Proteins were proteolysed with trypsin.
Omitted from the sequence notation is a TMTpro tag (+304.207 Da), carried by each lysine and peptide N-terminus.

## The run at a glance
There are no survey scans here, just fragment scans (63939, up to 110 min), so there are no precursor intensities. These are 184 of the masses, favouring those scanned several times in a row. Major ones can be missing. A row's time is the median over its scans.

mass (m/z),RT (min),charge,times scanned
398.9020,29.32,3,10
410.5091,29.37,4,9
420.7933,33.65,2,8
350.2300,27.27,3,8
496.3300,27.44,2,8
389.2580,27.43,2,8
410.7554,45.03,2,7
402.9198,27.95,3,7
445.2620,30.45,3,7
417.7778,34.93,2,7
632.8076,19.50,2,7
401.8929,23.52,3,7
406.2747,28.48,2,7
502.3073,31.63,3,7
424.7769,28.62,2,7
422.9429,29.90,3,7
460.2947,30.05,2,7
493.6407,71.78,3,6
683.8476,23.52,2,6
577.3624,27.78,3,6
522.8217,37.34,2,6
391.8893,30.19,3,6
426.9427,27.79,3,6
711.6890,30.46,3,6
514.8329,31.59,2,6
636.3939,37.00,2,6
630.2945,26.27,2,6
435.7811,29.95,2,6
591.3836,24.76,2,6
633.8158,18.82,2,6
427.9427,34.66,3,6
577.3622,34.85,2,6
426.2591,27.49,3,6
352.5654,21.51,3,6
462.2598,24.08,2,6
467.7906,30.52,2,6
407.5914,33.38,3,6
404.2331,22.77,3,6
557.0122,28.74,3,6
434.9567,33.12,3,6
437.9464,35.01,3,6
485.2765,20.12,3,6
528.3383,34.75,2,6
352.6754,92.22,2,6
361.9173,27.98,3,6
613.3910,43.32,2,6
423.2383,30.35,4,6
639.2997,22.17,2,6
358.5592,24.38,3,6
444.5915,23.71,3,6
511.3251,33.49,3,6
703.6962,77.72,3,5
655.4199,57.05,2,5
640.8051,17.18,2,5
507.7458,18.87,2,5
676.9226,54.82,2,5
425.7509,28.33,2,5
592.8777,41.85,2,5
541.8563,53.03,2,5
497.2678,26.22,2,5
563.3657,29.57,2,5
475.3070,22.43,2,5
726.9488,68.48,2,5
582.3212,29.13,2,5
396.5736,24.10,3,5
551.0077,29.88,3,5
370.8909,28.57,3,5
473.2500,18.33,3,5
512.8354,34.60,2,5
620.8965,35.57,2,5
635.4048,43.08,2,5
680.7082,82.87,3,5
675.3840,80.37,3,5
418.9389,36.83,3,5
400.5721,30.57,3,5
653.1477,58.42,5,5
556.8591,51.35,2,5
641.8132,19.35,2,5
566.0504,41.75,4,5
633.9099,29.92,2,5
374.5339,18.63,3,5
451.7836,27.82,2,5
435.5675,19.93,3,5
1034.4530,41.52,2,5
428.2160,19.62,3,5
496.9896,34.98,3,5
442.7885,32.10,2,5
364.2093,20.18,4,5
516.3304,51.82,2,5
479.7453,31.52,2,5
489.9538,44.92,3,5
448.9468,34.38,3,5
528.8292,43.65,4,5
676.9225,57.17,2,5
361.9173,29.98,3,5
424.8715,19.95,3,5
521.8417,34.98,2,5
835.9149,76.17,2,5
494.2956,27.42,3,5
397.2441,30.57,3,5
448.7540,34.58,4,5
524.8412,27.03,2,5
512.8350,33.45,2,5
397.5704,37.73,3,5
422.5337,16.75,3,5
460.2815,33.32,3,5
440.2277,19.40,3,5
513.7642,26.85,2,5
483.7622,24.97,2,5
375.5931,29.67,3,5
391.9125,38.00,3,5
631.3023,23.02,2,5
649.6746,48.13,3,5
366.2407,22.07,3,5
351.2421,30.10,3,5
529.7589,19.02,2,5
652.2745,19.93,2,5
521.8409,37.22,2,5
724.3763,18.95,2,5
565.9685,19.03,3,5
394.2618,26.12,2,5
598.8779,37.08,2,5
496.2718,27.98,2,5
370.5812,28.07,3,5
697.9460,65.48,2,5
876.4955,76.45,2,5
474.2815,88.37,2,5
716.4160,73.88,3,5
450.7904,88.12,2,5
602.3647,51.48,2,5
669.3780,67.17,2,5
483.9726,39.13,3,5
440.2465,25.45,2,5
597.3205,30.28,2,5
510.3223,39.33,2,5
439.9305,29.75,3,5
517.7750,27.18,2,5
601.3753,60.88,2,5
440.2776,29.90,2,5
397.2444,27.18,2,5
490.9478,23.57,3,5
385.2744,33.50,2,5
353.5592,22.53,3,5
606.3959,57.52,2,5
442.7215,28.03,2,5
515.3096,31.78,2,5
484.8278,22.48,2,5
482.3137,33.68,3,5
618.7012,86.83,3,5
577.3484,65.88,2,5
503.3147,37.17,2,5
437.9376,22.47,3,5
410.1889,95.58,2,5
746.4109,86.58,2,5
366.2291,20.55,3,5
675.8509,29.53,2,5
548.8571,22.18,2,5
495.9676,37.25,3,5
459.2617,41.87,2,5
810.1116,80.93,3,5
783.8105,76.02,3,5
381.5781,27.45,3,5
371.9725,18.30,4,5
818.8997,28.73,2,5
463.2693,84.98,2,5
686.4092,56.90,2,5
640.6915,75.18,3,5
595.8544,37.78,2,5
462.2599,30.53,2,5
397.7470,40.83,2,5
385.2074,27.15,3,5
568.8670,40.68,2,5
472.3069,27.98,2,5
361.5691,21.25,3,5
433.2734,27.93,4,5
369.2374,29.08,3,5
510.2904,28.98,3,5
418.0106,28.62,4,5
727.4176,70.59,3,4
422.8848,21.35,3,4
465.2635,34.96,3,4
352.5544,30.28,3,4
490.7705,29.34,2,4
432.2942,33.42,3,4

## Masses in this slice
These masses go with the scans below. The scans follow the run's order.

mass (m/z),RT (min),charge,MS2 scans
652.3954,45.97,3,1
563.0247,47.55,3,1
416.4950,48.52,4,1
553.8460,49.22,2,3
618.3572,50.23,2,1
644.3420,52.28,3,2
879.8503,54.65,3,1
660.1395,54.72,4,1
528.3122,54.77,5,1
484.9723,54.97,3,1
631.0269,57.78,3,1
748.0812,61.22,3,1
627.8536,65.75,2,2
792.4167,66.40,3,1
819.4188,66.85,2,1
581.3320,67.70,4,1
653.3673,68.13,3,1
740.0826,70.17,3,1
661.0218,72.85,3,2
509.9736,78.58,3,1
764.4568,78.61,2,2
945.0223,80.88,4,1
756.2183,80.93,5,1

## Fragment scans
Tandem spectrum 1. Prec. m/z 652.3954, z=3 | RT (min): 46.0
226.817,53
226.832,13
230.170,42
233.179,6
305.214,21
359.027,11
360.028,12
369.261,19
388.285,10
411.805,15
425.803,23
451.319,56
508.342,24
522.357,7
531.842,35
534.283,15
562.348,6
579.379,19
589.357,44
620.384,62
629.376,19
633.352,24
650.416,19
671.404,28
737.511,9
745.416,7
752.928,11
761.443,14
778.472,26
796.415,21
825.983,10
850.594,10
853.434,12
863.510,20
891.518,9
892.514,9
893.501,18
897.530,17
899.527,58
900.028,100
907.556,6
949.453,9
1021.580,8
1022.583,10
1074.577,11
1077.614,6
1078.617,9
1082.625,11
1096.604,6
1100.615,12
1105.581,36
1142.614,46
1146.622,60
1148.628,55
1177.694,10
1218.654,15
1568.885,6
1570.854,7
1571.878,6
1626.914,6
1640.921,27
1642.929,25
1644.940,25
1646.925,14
Matched peaks:
ion	m/z
y1+	451.319
y2+	579.379
y3+	650.416
y4+	778.472
y5+	893.501
y7+	1105.581
y8+	1218.654
b1+	737.511
b1++	369.261
b2+	850.594
b2++	425.803
b4++	531.842
b5+	1177.694
b5++	589.357
b8++	752.928
y2-NH3+	562.348
y4-NH3+	761.443
intact tag	305.214
First choice: KLPDDQAQK [secure, 99%]

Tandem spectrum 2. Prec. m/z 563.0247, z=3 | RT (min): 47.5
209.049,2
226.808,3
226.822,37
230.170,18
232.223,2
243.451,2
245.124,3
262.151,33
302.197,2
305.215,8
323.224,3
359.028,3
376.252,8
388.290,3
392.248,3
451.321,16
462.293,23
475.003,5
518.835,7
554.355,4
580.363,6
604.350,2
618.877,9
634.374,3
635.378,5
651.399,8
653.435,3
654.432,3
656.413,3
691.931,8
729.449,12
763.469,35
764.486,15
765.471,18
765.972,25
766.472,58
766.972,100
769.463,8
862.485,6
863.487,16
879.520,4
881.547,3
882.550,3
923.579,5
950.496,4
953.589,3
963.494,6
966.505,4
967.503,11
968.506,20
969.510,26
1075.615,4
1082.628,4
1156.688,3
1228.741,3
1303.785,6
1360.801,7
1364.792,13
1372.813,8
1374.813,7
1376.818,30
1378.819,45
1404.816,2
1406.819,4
Matched peaks:
ion	m/z
y1+	451.321
y2+	580.363
y3+	651.399
y4+	764.486
y5+	879.520
y6++	656.413
b1+	376.252
b3+	923.579
b3++	462.293
b4++	518.835
b5++	554.355
b6++	618.877
y3-NH3+	634.374
y5-NH3+	862.485
intact tag	305.215
First choice: AKDLAEK [secure, 99%]

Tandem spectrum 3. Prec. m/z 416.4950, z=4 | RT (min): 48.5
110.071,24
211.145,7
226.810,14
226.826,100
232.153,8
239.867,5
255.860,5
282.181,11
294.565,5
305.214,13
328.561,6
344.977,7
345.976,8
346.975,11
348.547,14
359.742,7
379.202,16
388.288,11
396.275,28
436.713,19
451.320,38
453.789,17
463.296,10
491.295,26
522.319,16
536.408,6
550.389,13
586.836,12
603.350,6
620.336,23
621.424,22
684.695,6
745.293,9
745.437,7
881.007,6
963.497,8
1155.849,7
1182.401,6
Matched peaks:
ion	m/z
y3+++	226.826
y4++	396.275
y5++	453.789
y6++	522.319
y6+++	348.547
y7++	586.836
b1+	491.295
b2+	620.336
b3++	379.202
b4++	436.713
a1+	463.296
imm(H)	110.071
intact tag	305.214
First choice: WEHDLAKR [secure, 98%]

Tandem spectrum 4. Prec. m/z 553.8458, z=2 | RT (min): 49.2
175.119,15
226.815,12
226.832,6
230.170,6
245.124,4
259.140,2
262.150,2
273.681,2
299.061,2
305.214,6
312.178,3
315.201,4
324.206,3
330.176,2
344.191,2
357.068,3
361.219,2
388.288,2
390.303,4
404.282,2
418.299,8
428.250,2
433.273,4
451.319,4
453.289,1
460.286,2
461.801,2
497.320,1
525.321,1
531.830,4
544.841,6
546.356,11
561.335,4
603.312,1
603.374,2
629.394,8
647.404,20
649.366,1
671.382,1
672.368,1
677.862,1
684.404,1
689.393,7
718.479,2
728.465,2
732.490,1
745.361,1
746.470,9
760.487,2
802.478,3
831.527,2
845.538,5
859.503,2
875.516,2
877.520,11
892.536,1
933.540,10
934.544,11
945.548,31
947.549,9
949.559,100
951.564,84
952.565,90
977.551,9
Matched peaks:
ion	m/z
y1+	175.119
y2+	262.150
y3+	361.219
y4+	460.286
y5+	561.335
y6+	689.393
b1+	418.299
b2+	546.356
b3+	647.404
b4+	746.470
b5+	845.538
y2-NH3+	245.124
y3-NH3+	344.191
y6-H2O+	671.382
y6-NH3+	672.368
b3-H2O+	629.394
b4-H2O+	728.465
a1+	390.303
a4+	718.479
prec-H2O++	544.841
int. QTVV	428.250
intact tag	305.214
First choice: IQTVVSR [secure, 99%]

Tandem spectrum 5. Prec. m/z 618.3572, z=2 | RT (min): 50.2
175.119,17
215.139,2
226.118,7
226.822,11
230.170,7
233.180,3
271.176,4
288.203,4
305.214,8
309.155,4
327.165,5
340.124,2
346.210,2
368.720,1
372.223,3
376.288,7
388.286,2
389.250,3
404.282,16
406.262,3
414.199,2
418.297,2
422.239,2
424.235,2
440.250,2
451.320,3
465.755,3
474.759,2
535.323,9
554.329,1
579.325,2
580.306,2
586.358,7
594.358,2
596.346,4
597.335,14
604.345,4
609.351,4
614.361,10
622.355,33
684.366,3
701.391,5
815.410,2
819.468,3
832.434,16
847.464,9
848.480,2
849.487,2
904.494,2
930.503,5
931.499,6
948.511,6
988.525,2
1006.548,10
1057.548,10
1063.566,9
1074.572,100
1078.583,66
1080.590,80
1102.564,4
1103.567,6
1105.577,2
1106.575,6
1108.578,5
Matched peaks:
ion	m/z
y1+	175.119
y2+	288.203
y3+	389.250
y5+	614.361
y6+	701.391
y7+	832.434
b1+	404.282
b2+	535.323
b3+	622.355
b5+	847.464
b6+	948.511
y2-NH3+	271.176
y3-NH3+	372.223
y5-H2O+	596.346
y5-NH3+	597.335
y6-NH3+	684.366
y7-NH3+	815.410
b3-H2O+	604.345
b6-H2O+	930.503
a1+	376.288
a3+	594.358
a5+	819.468
prec-H2O++	609.351
int. PQT-H2O	309.155
int. PQT	327.165
int. SPQT	414.199
int. PQTI	440.250
intact tag	305.214
b6-H2O+ isotope	931.499
First choice: VMSPQTIR [secure, 99%]

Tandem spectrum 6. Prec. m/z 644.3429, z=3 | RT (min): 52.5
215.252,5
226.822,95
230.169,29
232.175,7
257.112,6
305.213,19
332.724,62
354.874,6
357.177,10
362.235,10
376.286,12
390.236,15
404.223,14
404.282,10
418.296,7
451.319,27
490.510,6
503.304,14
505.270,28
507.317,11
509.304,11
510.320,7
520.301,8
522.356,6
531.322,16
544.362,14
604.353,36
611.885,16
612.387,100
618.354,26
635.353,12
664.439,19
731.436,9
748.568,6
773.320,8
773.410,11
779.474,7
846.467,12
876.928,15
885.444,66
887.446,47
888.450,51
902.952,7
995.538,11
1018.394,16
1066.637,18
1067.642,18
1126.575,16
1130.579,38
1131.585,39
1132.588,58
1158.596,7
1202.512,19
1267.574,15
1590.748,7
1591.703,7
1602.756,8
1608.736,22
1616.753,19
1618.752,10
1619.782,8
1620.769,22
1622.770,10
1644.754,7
Matched peaks:
ion	m/z
y3+	664.439
y3++	332.724
y4+	779.474
y4++	390.236
y6+	995.538
y7+	1158.596
b1+	362.235
b2+	509.304
b4+	773.410
b8+	1267.574
intact tag	305.213
First choice: GFYTYSEDGKR [probable, 90%]

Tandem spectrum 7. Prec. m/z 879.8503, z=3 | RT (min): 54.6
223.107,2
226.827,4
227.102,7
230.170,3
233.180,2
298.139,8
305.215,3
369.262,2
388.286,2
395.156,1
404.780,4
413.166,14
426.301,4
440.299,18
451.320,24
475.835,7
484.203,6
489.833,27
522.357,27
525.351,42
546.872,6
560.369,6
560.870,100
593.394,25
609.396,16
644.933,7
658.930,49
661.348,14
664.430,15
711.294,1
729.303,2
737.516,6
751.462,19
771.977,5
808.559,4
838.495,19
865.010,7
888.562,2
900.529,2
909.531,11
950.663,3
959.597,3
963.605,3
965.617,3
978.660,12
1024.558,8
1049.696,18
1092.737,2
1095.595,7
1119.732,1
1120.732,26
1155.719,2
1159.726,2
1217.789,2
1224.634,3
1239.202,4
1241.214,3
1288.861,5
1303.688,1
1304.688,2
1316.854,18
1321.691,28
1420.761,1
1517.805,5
Matched peaks:
ion	m/z
y1+	451.320
y2+	522.357
y3+	593.394
y4+	664.430
y5+	751.462
y6+	838.495
y7+	909.531
y8+	1024.558
y9+	1095.595
y10+	1224.634
y11+	1321.691
y11++	661.348
y12+	1420.761
y13+	1517.805
b1+	737.516
b1++	369.262
b2+	808.559
b2++	404.780
b3++	440.299
b4+	978.660
b4++	489.833
b5+	1049.696
b5++	525.351
b6+	1120.732
b6++	560.870
b7+	1217.789
b7++	609.396
b8+	1316.854
b8++	658.930
b10++	771.977
b12++	865.010
b13++	900.529
y11-H2O+	1303.688
a4+	950.663
a6+	1092.737
a8+	1288.861
int. PE	227.102
int. PEA	298.139
int. PEAD	413.166
int. PEADA	484.203
intact tag	305.215
y11-H2O+ isotope	1304.688
First choice: KAAVAAPVPEADASSAAAK [secure, 99%]

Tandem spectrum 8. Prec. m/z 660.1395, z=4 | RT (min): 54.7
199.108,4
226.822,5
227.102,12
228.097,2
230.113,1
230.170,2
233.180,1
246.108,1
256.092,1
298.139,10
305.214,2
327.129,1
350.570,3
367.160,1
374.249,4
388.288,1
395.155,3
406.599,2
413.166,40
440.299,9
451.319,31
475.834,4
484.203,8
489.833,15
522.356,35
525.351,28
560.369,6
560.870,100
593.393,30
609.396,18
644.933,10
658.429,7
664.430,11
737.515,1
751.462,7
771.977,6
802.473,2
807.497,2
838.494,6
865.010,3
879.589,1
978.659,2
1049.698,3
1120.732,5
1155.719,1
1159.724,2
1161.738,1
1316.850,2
The same neutral mass as scan 7, in a different charge state and at about the same time. The peaks in common include scan 7's b10++, b12++, y1+, y2+, y3+, y4+, y5+ and y6+.
Matched peaks:
ion	m/z
y1+	451.319
y2+	522.356
y3+	593.393
y4+	664.430
y5+	751.462
y6+	838.494
b1+	737.515
b3+	879.589
b3++	440.299
b4+	978.659
b4++	489.833
b5+	1049.698
b5++	525.351
b6+	1120.732
b6++	560.870
b7++	609.396
b8+	1316.850
b10++	771.977
b11++	807.497
b12++	865.010
int. PE-CO	199.108
int. PE	227.102
int. ASS-H2O	228.097
int. SAA	230.113
int. ASS	246.108
int. PEA	298.139
int. PEAD	413.166
int. PEADA	484.203
intact tag	305.214
First choice: KAAVAAPVPEADASSAAAK [secure, 99%]

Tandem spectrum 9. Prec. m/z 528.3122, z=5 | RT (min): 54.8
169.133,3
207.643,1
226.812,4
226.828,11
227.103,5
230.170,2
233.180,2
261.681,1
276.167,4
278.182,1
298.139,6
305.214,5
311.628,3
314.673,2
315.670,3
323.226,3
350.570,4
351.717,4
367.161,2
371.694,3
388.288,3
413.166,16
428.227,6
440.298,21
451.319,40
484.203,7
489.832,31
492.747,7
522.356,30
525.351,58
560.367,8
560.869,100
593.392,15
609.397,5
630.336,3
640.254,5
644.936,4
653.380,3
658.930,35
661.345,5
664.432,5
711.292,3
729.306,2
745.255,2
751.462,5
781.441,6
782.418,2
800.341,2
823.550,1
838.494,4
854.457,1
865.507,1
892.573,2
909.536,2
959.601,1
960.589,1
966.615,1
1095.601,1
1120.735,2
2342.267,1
Same neutral mass as scan 8, in a different charge state and at about the same time. The peaks in common include that scan's b6++, b7++, y1+, y2+, y3+, y4+, y5+ and y6+.
Matched peaks:
ion	m/z
y1+	451.319
y2+	522.356
y2++	261.681
y3+	593.392
y4+	664.432
y5+	751.462
y6+	838.494
y7+	909.536
y9+	1095.601
y11++	661.345
b3++	440.298
b4++	489.832
b5++	525.351
b6+	1120.735
b6++	560.869
b7++	609.397
b8++	658.930
int. PE	227.103
int. PEA	298.139
int. PEAD	413.166
int. PEADA	484.203
intact tag	305.214
First choice: KAAVAAPVPEADASSAAAK [secure, 99%]

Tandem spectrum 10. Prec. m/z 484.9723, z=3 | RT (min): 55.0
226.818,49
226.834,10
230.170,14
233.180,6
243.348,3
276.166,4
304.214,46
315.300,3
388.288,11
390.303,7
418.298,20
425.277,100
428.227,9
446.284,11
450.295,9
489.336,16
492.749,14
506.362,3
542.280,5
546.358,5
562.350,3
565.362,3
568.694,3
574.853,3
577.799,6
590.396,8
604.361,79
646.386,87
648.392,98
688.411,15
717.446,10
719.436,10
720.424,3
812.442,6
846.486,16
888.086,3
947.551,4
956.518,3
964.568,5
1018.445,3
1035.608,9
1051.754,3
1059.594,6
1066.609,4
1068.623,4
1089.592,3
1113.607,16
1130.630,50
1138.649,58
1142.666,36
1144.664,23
Matched peaks:
ion	m/z
y2++	304.214
y4++	425.277
y5+	964.568
y6+	1035.608
b1+	418.298
b2+	489.336
b3+	604.361
b4+	717.446
b5+	846.486
y2-NH3+	590.396
y3-NH3+	719.436
y5-NH3+	947.551
a1+	390.303
First choice: LADLEKR [probable, 95%]

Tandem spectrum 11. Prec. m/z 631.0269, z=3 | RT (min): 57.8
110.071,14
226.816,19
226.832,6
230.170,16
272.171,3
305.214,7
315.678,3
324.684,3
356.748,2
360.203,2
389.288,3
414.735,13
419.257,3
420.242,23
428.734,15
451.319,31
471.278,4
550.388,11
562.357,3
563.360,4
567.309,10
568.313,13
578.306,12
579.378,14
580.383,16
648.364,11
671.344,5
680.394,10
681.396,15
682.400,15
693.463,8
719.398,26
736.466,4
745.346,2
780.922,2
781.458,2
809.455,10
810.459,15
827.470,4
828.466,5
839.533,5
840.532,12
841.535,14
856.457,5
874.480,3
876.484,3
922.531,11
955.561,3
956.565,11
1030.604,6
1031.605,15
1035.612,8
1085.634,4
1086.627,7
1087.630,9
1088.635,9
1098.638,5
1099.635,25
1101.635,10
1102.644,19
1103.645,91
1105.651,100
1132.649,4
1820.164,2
Matched peaks:
ion	m/z
y1+	451.319
y2+	550.388
y3+	736.466
y5+	922.531
y6+	1035.612
b1+	419.257
b3+	648.364
b4+	719.398
b5+	856.457
b5++	428.734
b8++	578.306
b9++	671.344
a5+	828.466
imm(H)	110.071
intact tag	305.214
First choice: NTQAHLGEWVK [secure, 99%]

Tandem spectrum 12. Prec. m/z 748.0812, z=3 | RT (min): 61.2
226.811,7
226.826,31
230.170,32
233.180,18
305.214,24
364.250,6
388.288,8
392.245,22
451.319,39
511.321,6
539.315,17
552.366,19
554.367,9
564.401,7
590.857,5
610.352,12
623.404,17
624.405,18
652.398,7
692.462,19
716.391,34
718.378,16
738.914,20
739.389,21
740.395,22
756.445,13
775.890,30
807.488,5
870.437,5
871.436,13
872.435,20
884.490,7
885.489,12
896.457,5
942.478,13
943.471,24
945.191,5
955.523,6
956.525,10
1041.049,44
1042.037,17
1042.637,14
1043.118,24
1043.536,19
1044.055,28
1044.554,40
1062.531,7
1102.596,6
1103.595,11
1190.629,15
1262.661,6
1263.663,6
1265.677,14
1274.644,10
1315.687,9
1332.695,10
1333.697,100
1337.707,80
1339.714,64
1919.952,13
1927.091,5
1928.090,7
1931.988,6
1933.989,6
Matched peaks:
ion	m/z
y1+	451.319
y2+	564.401
y4+	692.462
y5+	807.488
b1+	392.245
b2+	539.315
b3+	652.398
b10++	718.378
b11++	775.890
b14++	896.457
y8-NH3+	1190.629
a1+	364.250
a2+	511.321
a3+	624.405
intact tag	305.214
First choice: SFLSPAQREDDGALK [secure, 99%]
Probable co-eluting peptide: SFAEMATK (2+, m/z 746.92): y2+ 552.366, b3+ 610.352, y3+ 623.404, b4+ 739.389, b5+ 870.437

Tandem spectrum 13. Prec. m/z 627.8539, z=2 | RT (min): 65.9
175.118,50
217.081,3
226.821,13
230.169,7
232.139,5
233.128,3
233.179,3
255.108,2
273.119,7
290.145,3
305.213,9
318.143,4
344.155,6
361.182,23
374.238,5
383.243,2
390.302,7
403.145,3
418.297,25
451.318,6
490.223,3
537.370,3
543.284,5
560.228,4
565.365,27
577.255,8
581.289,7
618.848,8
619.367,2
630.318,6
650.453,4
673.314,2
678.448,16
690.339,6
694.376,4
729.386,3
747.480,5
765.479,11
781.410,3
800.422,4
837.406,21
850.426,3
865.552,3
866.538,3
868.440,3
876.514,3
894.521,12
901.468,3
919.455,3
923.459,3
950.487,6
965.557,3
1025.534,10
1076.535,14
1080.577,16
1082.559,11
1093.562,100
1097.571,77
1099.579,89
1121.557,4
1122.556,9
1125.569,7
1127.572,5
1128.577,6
Matched peaks:
ion	m/z
y1+	175.118
y2+	290.145
y3+	361.182
y4+	490.223
y5+	577.255
y6+	690.339
y7+	837.406
b1+	418.297
b2+	565.365
b3+	678.448
b4+	765.479
b5+	894.521
b6+	965.557
b7+	1080.577
y2-NH3+	273.119
y3-NH3+	344.155
y5-NH3+	560.228
y6-NH3+	673.314
b5-H2O+	876.514
a1+	390.302
a2+	537.370
a3+	650.453
prec-H2O++	618.848
int. SEAD	403.145
intact tag	305.213
First choice: LFISEADR [secure, 99%]

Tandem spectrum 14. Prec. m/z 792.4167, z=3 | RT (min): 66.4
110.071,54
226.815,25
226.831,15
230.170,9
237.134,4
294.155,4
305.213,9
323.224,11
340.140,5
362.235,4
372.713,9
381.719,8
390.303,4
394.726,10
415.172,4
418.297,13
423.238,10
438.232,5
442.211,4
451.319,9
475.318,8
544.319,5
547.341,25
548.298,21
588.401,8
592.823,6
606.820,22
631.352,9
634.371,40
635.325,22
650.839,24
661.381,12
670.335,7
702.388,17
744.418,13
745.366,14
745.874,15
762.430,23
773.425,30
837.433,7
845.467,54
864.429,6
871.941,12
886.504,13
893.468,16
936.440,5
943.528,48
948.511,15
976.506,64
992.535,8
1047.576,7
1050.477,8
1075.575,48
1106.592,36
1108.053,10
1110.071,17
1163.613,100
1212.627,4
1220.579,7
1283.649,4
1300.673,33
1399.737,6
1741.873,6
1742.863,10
Matched peaks:
ion	m/z
y4+	544.319
y5+	631.352
y6+	702.388
y7+	773.425
y8+	886.504
y9+	943.528
y10+	1106.592
y11+	1163.613
y12+	1300.673
y12++	650.839
y13+	1399.737
y17+	1741.873
b1+	418.297
b2+	547.341
b3+	634.371
b6+	845.467
b7+	976.506
b8+	1075.575
b9+	1212.627
b9++	606.820
b10++	635.325
b12++	745.366
b14++	837.433
y12-NH3+	1283.649
a1+	390.303
a7+	948.511
a8+	1047.576
int. VH	237.134
int. VHG	294.155
int. HGYG	415.172
int. PGGMV	442.211
imm(H)	110.071
intact tag	305.213
b12++ isotope	745.874
y17+ isotope	1742.863
First choice: LESPGGMVHGYGLAASQLQR [secure, 99%]

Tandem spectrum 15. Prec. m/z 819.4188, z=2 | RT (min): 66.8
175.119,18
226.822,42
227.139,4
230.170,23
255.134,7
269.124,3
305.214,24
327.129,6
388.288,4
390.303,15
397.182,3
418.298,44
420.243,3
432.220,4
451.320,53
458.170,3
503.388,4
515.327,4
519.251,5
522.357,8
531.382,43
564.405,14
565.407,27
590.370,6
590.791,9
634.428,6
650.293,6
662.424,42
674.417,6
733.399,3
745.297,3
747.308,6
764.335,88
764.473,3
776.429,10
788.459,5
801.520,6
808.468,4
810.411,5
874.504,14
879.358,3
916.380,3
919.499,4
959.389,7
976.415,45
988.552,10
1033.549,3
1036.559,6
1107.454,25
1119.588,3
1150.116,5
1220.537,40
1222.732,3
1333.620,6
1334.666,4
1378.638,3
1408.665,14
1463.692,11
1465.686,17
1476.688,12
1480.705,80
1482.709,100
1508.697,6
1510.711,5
Matched peaks:
ion	m/z
y1+	175.119
y3+	432.220
y4+	519.251
y5+	650.293
y6+	764.335
y7+	879.358
y8+	976.415
y9+	1107.454
y10+	1220.537
b1+	418.298
b2+	531.382
b3+	662.424
b5+	874.504
b6+	988.552
b7+	1119.588
b9+	1334.666
y6-NH3+	747.308
y8-NH3+	959.389
a1+	390.303
a2+	503.388
a3+	634.428
prec-H2O++	810.411
int. PDN	327.129
int. MPDN	458.170
intact tag	305.214
First choice: LLMPDNMSQER [secure, 99%]

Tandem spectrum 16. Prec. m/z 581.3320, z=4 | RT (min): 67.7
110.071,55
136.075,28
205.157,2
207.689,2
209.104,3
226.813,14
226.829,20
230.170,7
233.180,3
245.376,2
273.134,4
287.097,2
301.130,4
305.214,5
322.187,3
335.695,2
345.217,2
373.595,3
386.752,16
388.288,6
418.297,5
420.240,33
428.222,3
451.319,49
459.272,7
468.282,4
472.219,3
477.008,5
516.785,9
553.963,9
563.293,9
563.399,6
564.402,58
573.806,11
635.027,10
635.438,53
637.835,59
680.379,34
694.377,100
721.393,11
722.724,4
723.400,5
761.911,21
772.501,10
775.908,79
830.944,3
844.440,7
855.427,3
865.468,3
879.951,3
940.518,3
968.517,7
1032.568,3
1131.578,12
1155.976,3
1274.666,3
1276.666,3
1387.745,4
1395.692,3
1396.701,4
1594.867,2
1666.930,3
Matched peaks:
ion	m/z
y1+	451.319
y2+	564.402
y3+	635.438
y4+	772.501
y4++	386.752
y5++	468.282
y14+++	635.027
b1+	420.240
b3++	345.217
b5++	459.272
b6+	1032.568
b6++	516.785
b7++	573.806
b9+	1274.666
b9++	637.835
b10+	1387.745
b10++	694.377
b11++	775.908
b12++	844.440
b12+++	563.293
b13++	879.951
int. HA	209.104
int. YH-CO	273.134
int. YH	301.130
int. HAL	322.187
imm(H)	110.071
imm(Y)	136.075
intact tag	305.214
First choice: DLRLDDNAGLYHALK [secure, 99%]

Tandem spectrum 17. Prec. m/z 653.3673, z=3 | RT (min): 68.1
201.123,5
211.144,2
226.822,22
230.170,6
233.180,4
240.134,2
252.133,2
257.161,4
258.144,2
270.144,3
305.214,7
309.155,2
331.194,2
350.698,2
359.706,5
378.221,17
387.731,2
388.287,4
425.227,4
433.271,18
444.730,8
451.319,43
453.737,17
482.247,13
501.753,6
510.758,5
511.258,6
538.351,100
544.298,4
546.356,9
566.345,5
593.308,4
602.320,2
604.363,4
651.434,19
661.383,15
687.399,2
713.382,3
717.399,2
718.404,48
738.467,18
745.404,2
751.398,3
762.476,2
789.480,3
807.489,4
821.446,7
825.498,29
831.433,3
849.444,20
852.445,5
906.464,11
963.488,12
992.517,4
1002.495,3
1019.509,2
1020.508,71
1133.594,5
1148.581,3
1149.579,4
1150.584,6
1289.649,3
Matched peaks:
ion	m/z
y1+	451.319
y2+	538.351
y3+	651.434
y4+	738.467
y5+	825.498
b1+	433.271
b2+	546.356
b3+	661.383
b4+	718.404
b5+	849.444
b6+	906.464
b7+	963.488
b8+	1020.508
b9+	1133.594
y5-H2O+	807.489
b5-H2O+	831.433
b8-H2O+	1002.495
b11-H2O+	1289.649
a5+	821.446
a8+	992.517
int. IS	201.123
int. GIS-H2O	240.134
int. GIS	258.144
intact tag	305.214
First choice: QLDGMGGGISSLSK [secure, 99%]

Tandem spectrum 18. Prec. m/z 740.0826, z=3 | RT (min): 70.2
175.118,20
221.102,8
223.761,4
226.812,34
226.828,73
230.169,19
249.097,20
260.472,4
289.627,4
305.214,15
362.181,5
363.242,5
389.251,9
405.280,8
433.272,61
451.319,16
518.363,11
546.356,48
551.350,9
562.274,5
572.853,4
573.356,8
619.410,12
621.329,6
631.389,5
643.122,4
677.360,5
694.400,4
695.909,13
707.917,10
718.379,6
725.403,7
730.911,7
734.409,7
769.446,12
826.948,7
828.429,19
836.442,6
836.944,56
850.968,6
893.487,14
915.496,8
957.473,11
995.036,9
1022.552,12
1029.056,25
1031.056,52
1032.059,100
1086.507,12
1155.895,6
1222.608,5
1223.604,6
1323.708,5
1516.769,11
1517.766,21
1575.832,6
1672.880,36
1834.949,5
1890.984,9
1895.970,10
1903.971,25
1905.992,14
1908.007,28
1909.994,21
Matched peaks:
ion	m/z
y1+	175.118
y3+	389.251
y6+	828.429
y7+	957.473
y8+	1086.507
y10+	1575.832
y11+	1672.880
y11++	836.944
y12++	893.487
b1+	433.272
b2+	546.356
b6++	631.389
b7++	695.909
b8++	769.446
b9++	850.968
b10++	915.496
b12++	1022.552
a1+	405.280
a2+	518.363
prec-NH3+++	734.409
intact tag	305.214
First choice: QIPGKEEFYETLR [secure, 99%]

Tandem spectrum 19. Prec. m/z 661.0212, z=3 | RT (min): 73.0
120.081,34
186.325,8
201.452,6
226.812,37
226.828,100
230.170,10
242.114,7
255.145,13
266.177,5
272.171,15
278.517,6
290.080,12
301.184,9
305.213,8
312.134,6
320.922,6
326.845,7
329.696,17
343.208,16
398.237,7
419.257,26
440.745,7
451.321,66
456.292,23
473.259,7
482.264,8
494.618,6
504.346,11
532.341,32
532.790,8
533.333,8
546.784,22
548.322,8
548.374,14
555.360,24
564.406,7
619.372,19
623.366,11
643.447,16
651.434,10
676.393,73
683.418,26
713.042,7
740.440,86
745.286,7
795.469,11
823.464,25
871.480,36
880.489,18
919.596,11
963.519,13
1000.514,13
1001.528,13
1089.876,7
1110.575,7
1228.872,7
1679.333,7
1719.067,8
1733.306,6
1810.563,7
Matched peaks:
ion	m/z
y2+	272.171
y3+	343.208
y4+	456.292
y5+	555.360
y7+	683.418
y8+	740.440
y9+	871.480
y10+	1000.514
b1+	419.257
b2+	532.341
b3+	619.372
b4+	676.393
b5+	823.464
b6+	880.489
b8+	1110.575
y2-NH3+	255.145
b7-H2O+	963.519
a2+	504.346
a5+	795.469
imm(F)	120.081
intact tag	305.213
First choice: NISGFGTEMGGAVIAPR [secure, 99%]

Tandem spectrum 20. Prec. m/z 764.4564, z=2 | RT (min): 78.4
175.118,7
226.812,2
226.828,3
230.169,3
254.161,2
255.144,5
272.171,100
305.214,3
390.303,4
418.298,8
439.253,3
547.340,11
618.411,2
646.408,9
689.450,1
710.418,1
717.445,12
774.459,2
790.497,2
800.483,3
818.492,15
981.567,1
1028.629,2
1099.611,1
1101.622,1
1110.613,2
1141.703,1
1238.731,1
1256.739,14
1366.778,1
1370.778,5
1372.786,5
Matched peaks:
ion	m/z
y1+	175.118
y2+	272.171
y6+	710.418
y9+	981.567
y10+	1110.613
b1+	418.298
b2+	547.340
b3+	646.408
b4+	717.445
b5+	818.492
b7+	1028.629
b8+	1141.703
b9+	1256.739
y2-H2O+	254.161
y2-NH3+	255.144
b5-H2O+	800.483
b9-H2O+	1238.731
a1+	390.303
a3+	618.411
a4+	689.450
a5+	790.497
int. PLLD	439.253
intact tag	305.214
First choice: IEVATPLLDPR [secure, 99%]

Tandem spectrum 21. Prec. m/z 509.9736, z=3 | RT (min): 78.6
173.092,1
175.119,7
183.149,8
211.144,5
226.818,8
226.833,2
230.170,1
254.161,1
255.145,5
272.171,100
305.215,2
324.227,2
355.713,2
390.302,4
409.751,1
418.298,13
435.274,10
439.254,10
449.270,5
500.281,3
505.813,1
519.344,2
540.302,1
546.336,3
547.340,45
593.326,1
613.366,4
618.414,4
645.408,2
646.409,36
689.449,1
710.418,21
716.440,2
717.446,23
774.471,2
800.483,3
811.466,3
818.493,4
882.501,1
Same neutral mass as scan 20, at another charge and at about the same time. The peaks in common include scan 20's b1+, b2+, b3+, b4+, b5+, y1+, y2+ and y6+.
Matched peaks:
ion	m/z
y1+	175.119
y2+	272.171
y4+	500.281
y5+	613.366
y6+	710.418
y6++	355.713
y7+	811.466
y8+	882.501
b1+	418.298
b2+	547.340
b3+	646.409
b4+	717.446
b5+	818.493
y2-H2O+	254.161
y2-NH3+	255.145
b5-H2O+	800.483
a1+	390.302
a2+	519.344
a3+	618.414
a4+	689.449
int. AT	173.092
int. PL-CO	183.149
int. PL	211.144
int. PLL	324.227
int. PLLD	439.254
intact tag	305.215
First choice: IEVATPLLDPR [secure, 99%]

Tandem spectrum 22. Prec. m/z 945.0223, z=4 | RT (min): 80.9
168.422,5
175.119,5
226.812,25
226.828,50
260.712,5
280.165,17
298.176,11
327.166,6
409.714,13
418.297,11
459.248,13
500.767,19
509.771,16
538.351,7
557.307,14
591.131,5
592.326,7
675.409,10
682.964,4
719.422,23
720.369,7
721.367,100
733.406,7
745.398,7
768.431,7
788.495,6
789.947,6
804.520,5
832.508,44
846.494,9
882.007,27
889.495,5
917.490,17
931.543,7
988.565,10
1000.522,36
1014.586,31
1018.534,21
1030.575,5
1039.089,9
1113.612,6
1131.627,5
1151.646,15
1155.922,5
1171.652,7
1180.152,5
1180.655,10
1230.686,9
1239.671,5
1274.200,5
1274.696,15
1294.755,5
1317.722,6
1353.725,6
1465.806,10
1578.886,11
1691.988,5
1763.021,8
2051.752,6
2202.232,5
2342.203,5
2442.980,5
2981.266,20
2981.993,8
Matched peaks:
ion	m/z
y2+	538.351
y3+	675.409
y4+	788.495
y6+	1014.586
y7+	1151.646
y10+	1465.806
y10++	733.406
y11+	1578.886
y11++	789.947
y12+	1691.988
y12++	846.494
y13+	1763.021
y13++	882.007
y14++	931.543
y15++	988.565
y16++	1039.089
y19++	1180.152
y21++	1274.200
b3+	592.326
b4+	721.367
b6+	917.490
b7+	1018.534
b8+	1131.627
b9+	1230.686
b10+	1317.722
y16-NH3++	1030.575
y19-NH3++	1171.652
b7-H2O+	1000.522
b8-H2O+	1113.612
a6+	889.495
int. PVT-H2O	280.165
int. PVT	298.176
int. PQT	327.166
y19++ isotope	1180.655
First choice: ESAEPVTIVSTGPQTNVALLLNSHPELHSK [secure, 99%]

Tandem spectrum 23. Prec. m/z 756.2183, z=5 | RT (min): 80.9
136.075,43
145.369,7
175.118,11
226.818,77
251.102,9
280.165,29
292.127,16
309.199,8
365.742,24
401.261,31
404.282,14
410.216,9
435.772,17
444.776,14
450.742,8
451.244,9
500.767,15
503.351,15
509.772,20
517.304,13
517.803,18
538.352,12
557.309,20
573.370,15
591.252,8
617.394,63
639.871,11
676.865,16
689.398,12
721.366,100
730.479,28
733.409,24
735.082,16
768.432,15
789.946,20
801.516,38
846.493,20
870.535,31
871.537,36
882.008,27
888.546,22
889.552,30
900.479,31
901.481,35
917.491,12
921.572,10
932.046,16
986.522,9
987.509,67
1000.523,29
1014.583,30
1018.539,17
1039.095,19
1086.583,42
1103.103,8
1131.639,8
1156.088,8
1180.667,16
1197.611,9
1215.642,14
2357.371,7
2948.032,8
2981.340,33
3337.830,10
Same neutral mass as scan 22, at another charge and at about the same time. Recurring here: scan 22's b8+, y2+, y6+, y10++, y11++, y12++, y13++ and y16++.
Matched peaks:
ion	m/z
y2+	538.352
y6+	1014.583
y9++	676.865
y10++	733.409
y11++	789.946
y12++	846.493
y13++	882.008
y16++	1039.095
y17++	1103.103
b4+	721.366
b6+	917.491
b7+	1018.539
b8+	1131.639
b7-H2O+	1000.523
First choice: ESAEPVTIVSTGPQTNVALLLNSHPELHSK [probable, 90%]

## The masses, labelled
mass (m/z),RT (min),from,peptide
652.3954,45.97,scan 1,KLPDDQAQK
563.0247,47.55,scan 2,AKDLAEK
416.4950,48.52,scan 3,WEHDLAKR
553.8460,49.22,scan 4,IQTVVSR
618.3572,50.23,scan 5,VMSPQTIR
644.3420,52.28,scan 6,GFYTYSEDGKR
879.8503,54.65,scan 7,KAAVAAPVPEADASSAAAK
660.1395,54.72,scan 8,KAAVAAPVPEADASSAAAK
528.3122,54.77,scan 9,KAAVAAPVPEADASSAAAK
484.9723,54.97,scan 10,LADLEKR
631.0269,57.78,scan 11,NTQAHLGEWVK
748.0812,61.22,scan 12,SFLSPAQREDDGALK
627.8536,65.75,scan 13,LFISEADR
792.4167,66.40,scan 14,LESPGGMVHGYGLAASQLQR
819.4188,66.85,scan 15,LLMPDNMSQER
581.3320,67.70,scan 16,DLRLDDNAGLYHALK
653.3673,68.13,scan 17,QLDGMGGGISSLSK
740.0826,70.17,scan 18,QIPGKEEFYETLR
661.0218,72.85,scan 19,NISGFGTEMGGAVIAPR
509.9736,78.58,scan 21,IEVATPLLDPR
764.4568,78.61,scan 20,IEVATPLLDPR
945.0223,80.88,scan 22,ESAEPVTIVSTGPQTNVALLLNSHPELHSK
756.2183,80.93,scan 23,ESAEPVTIVSTGPQTNVALLLNSHPELHSK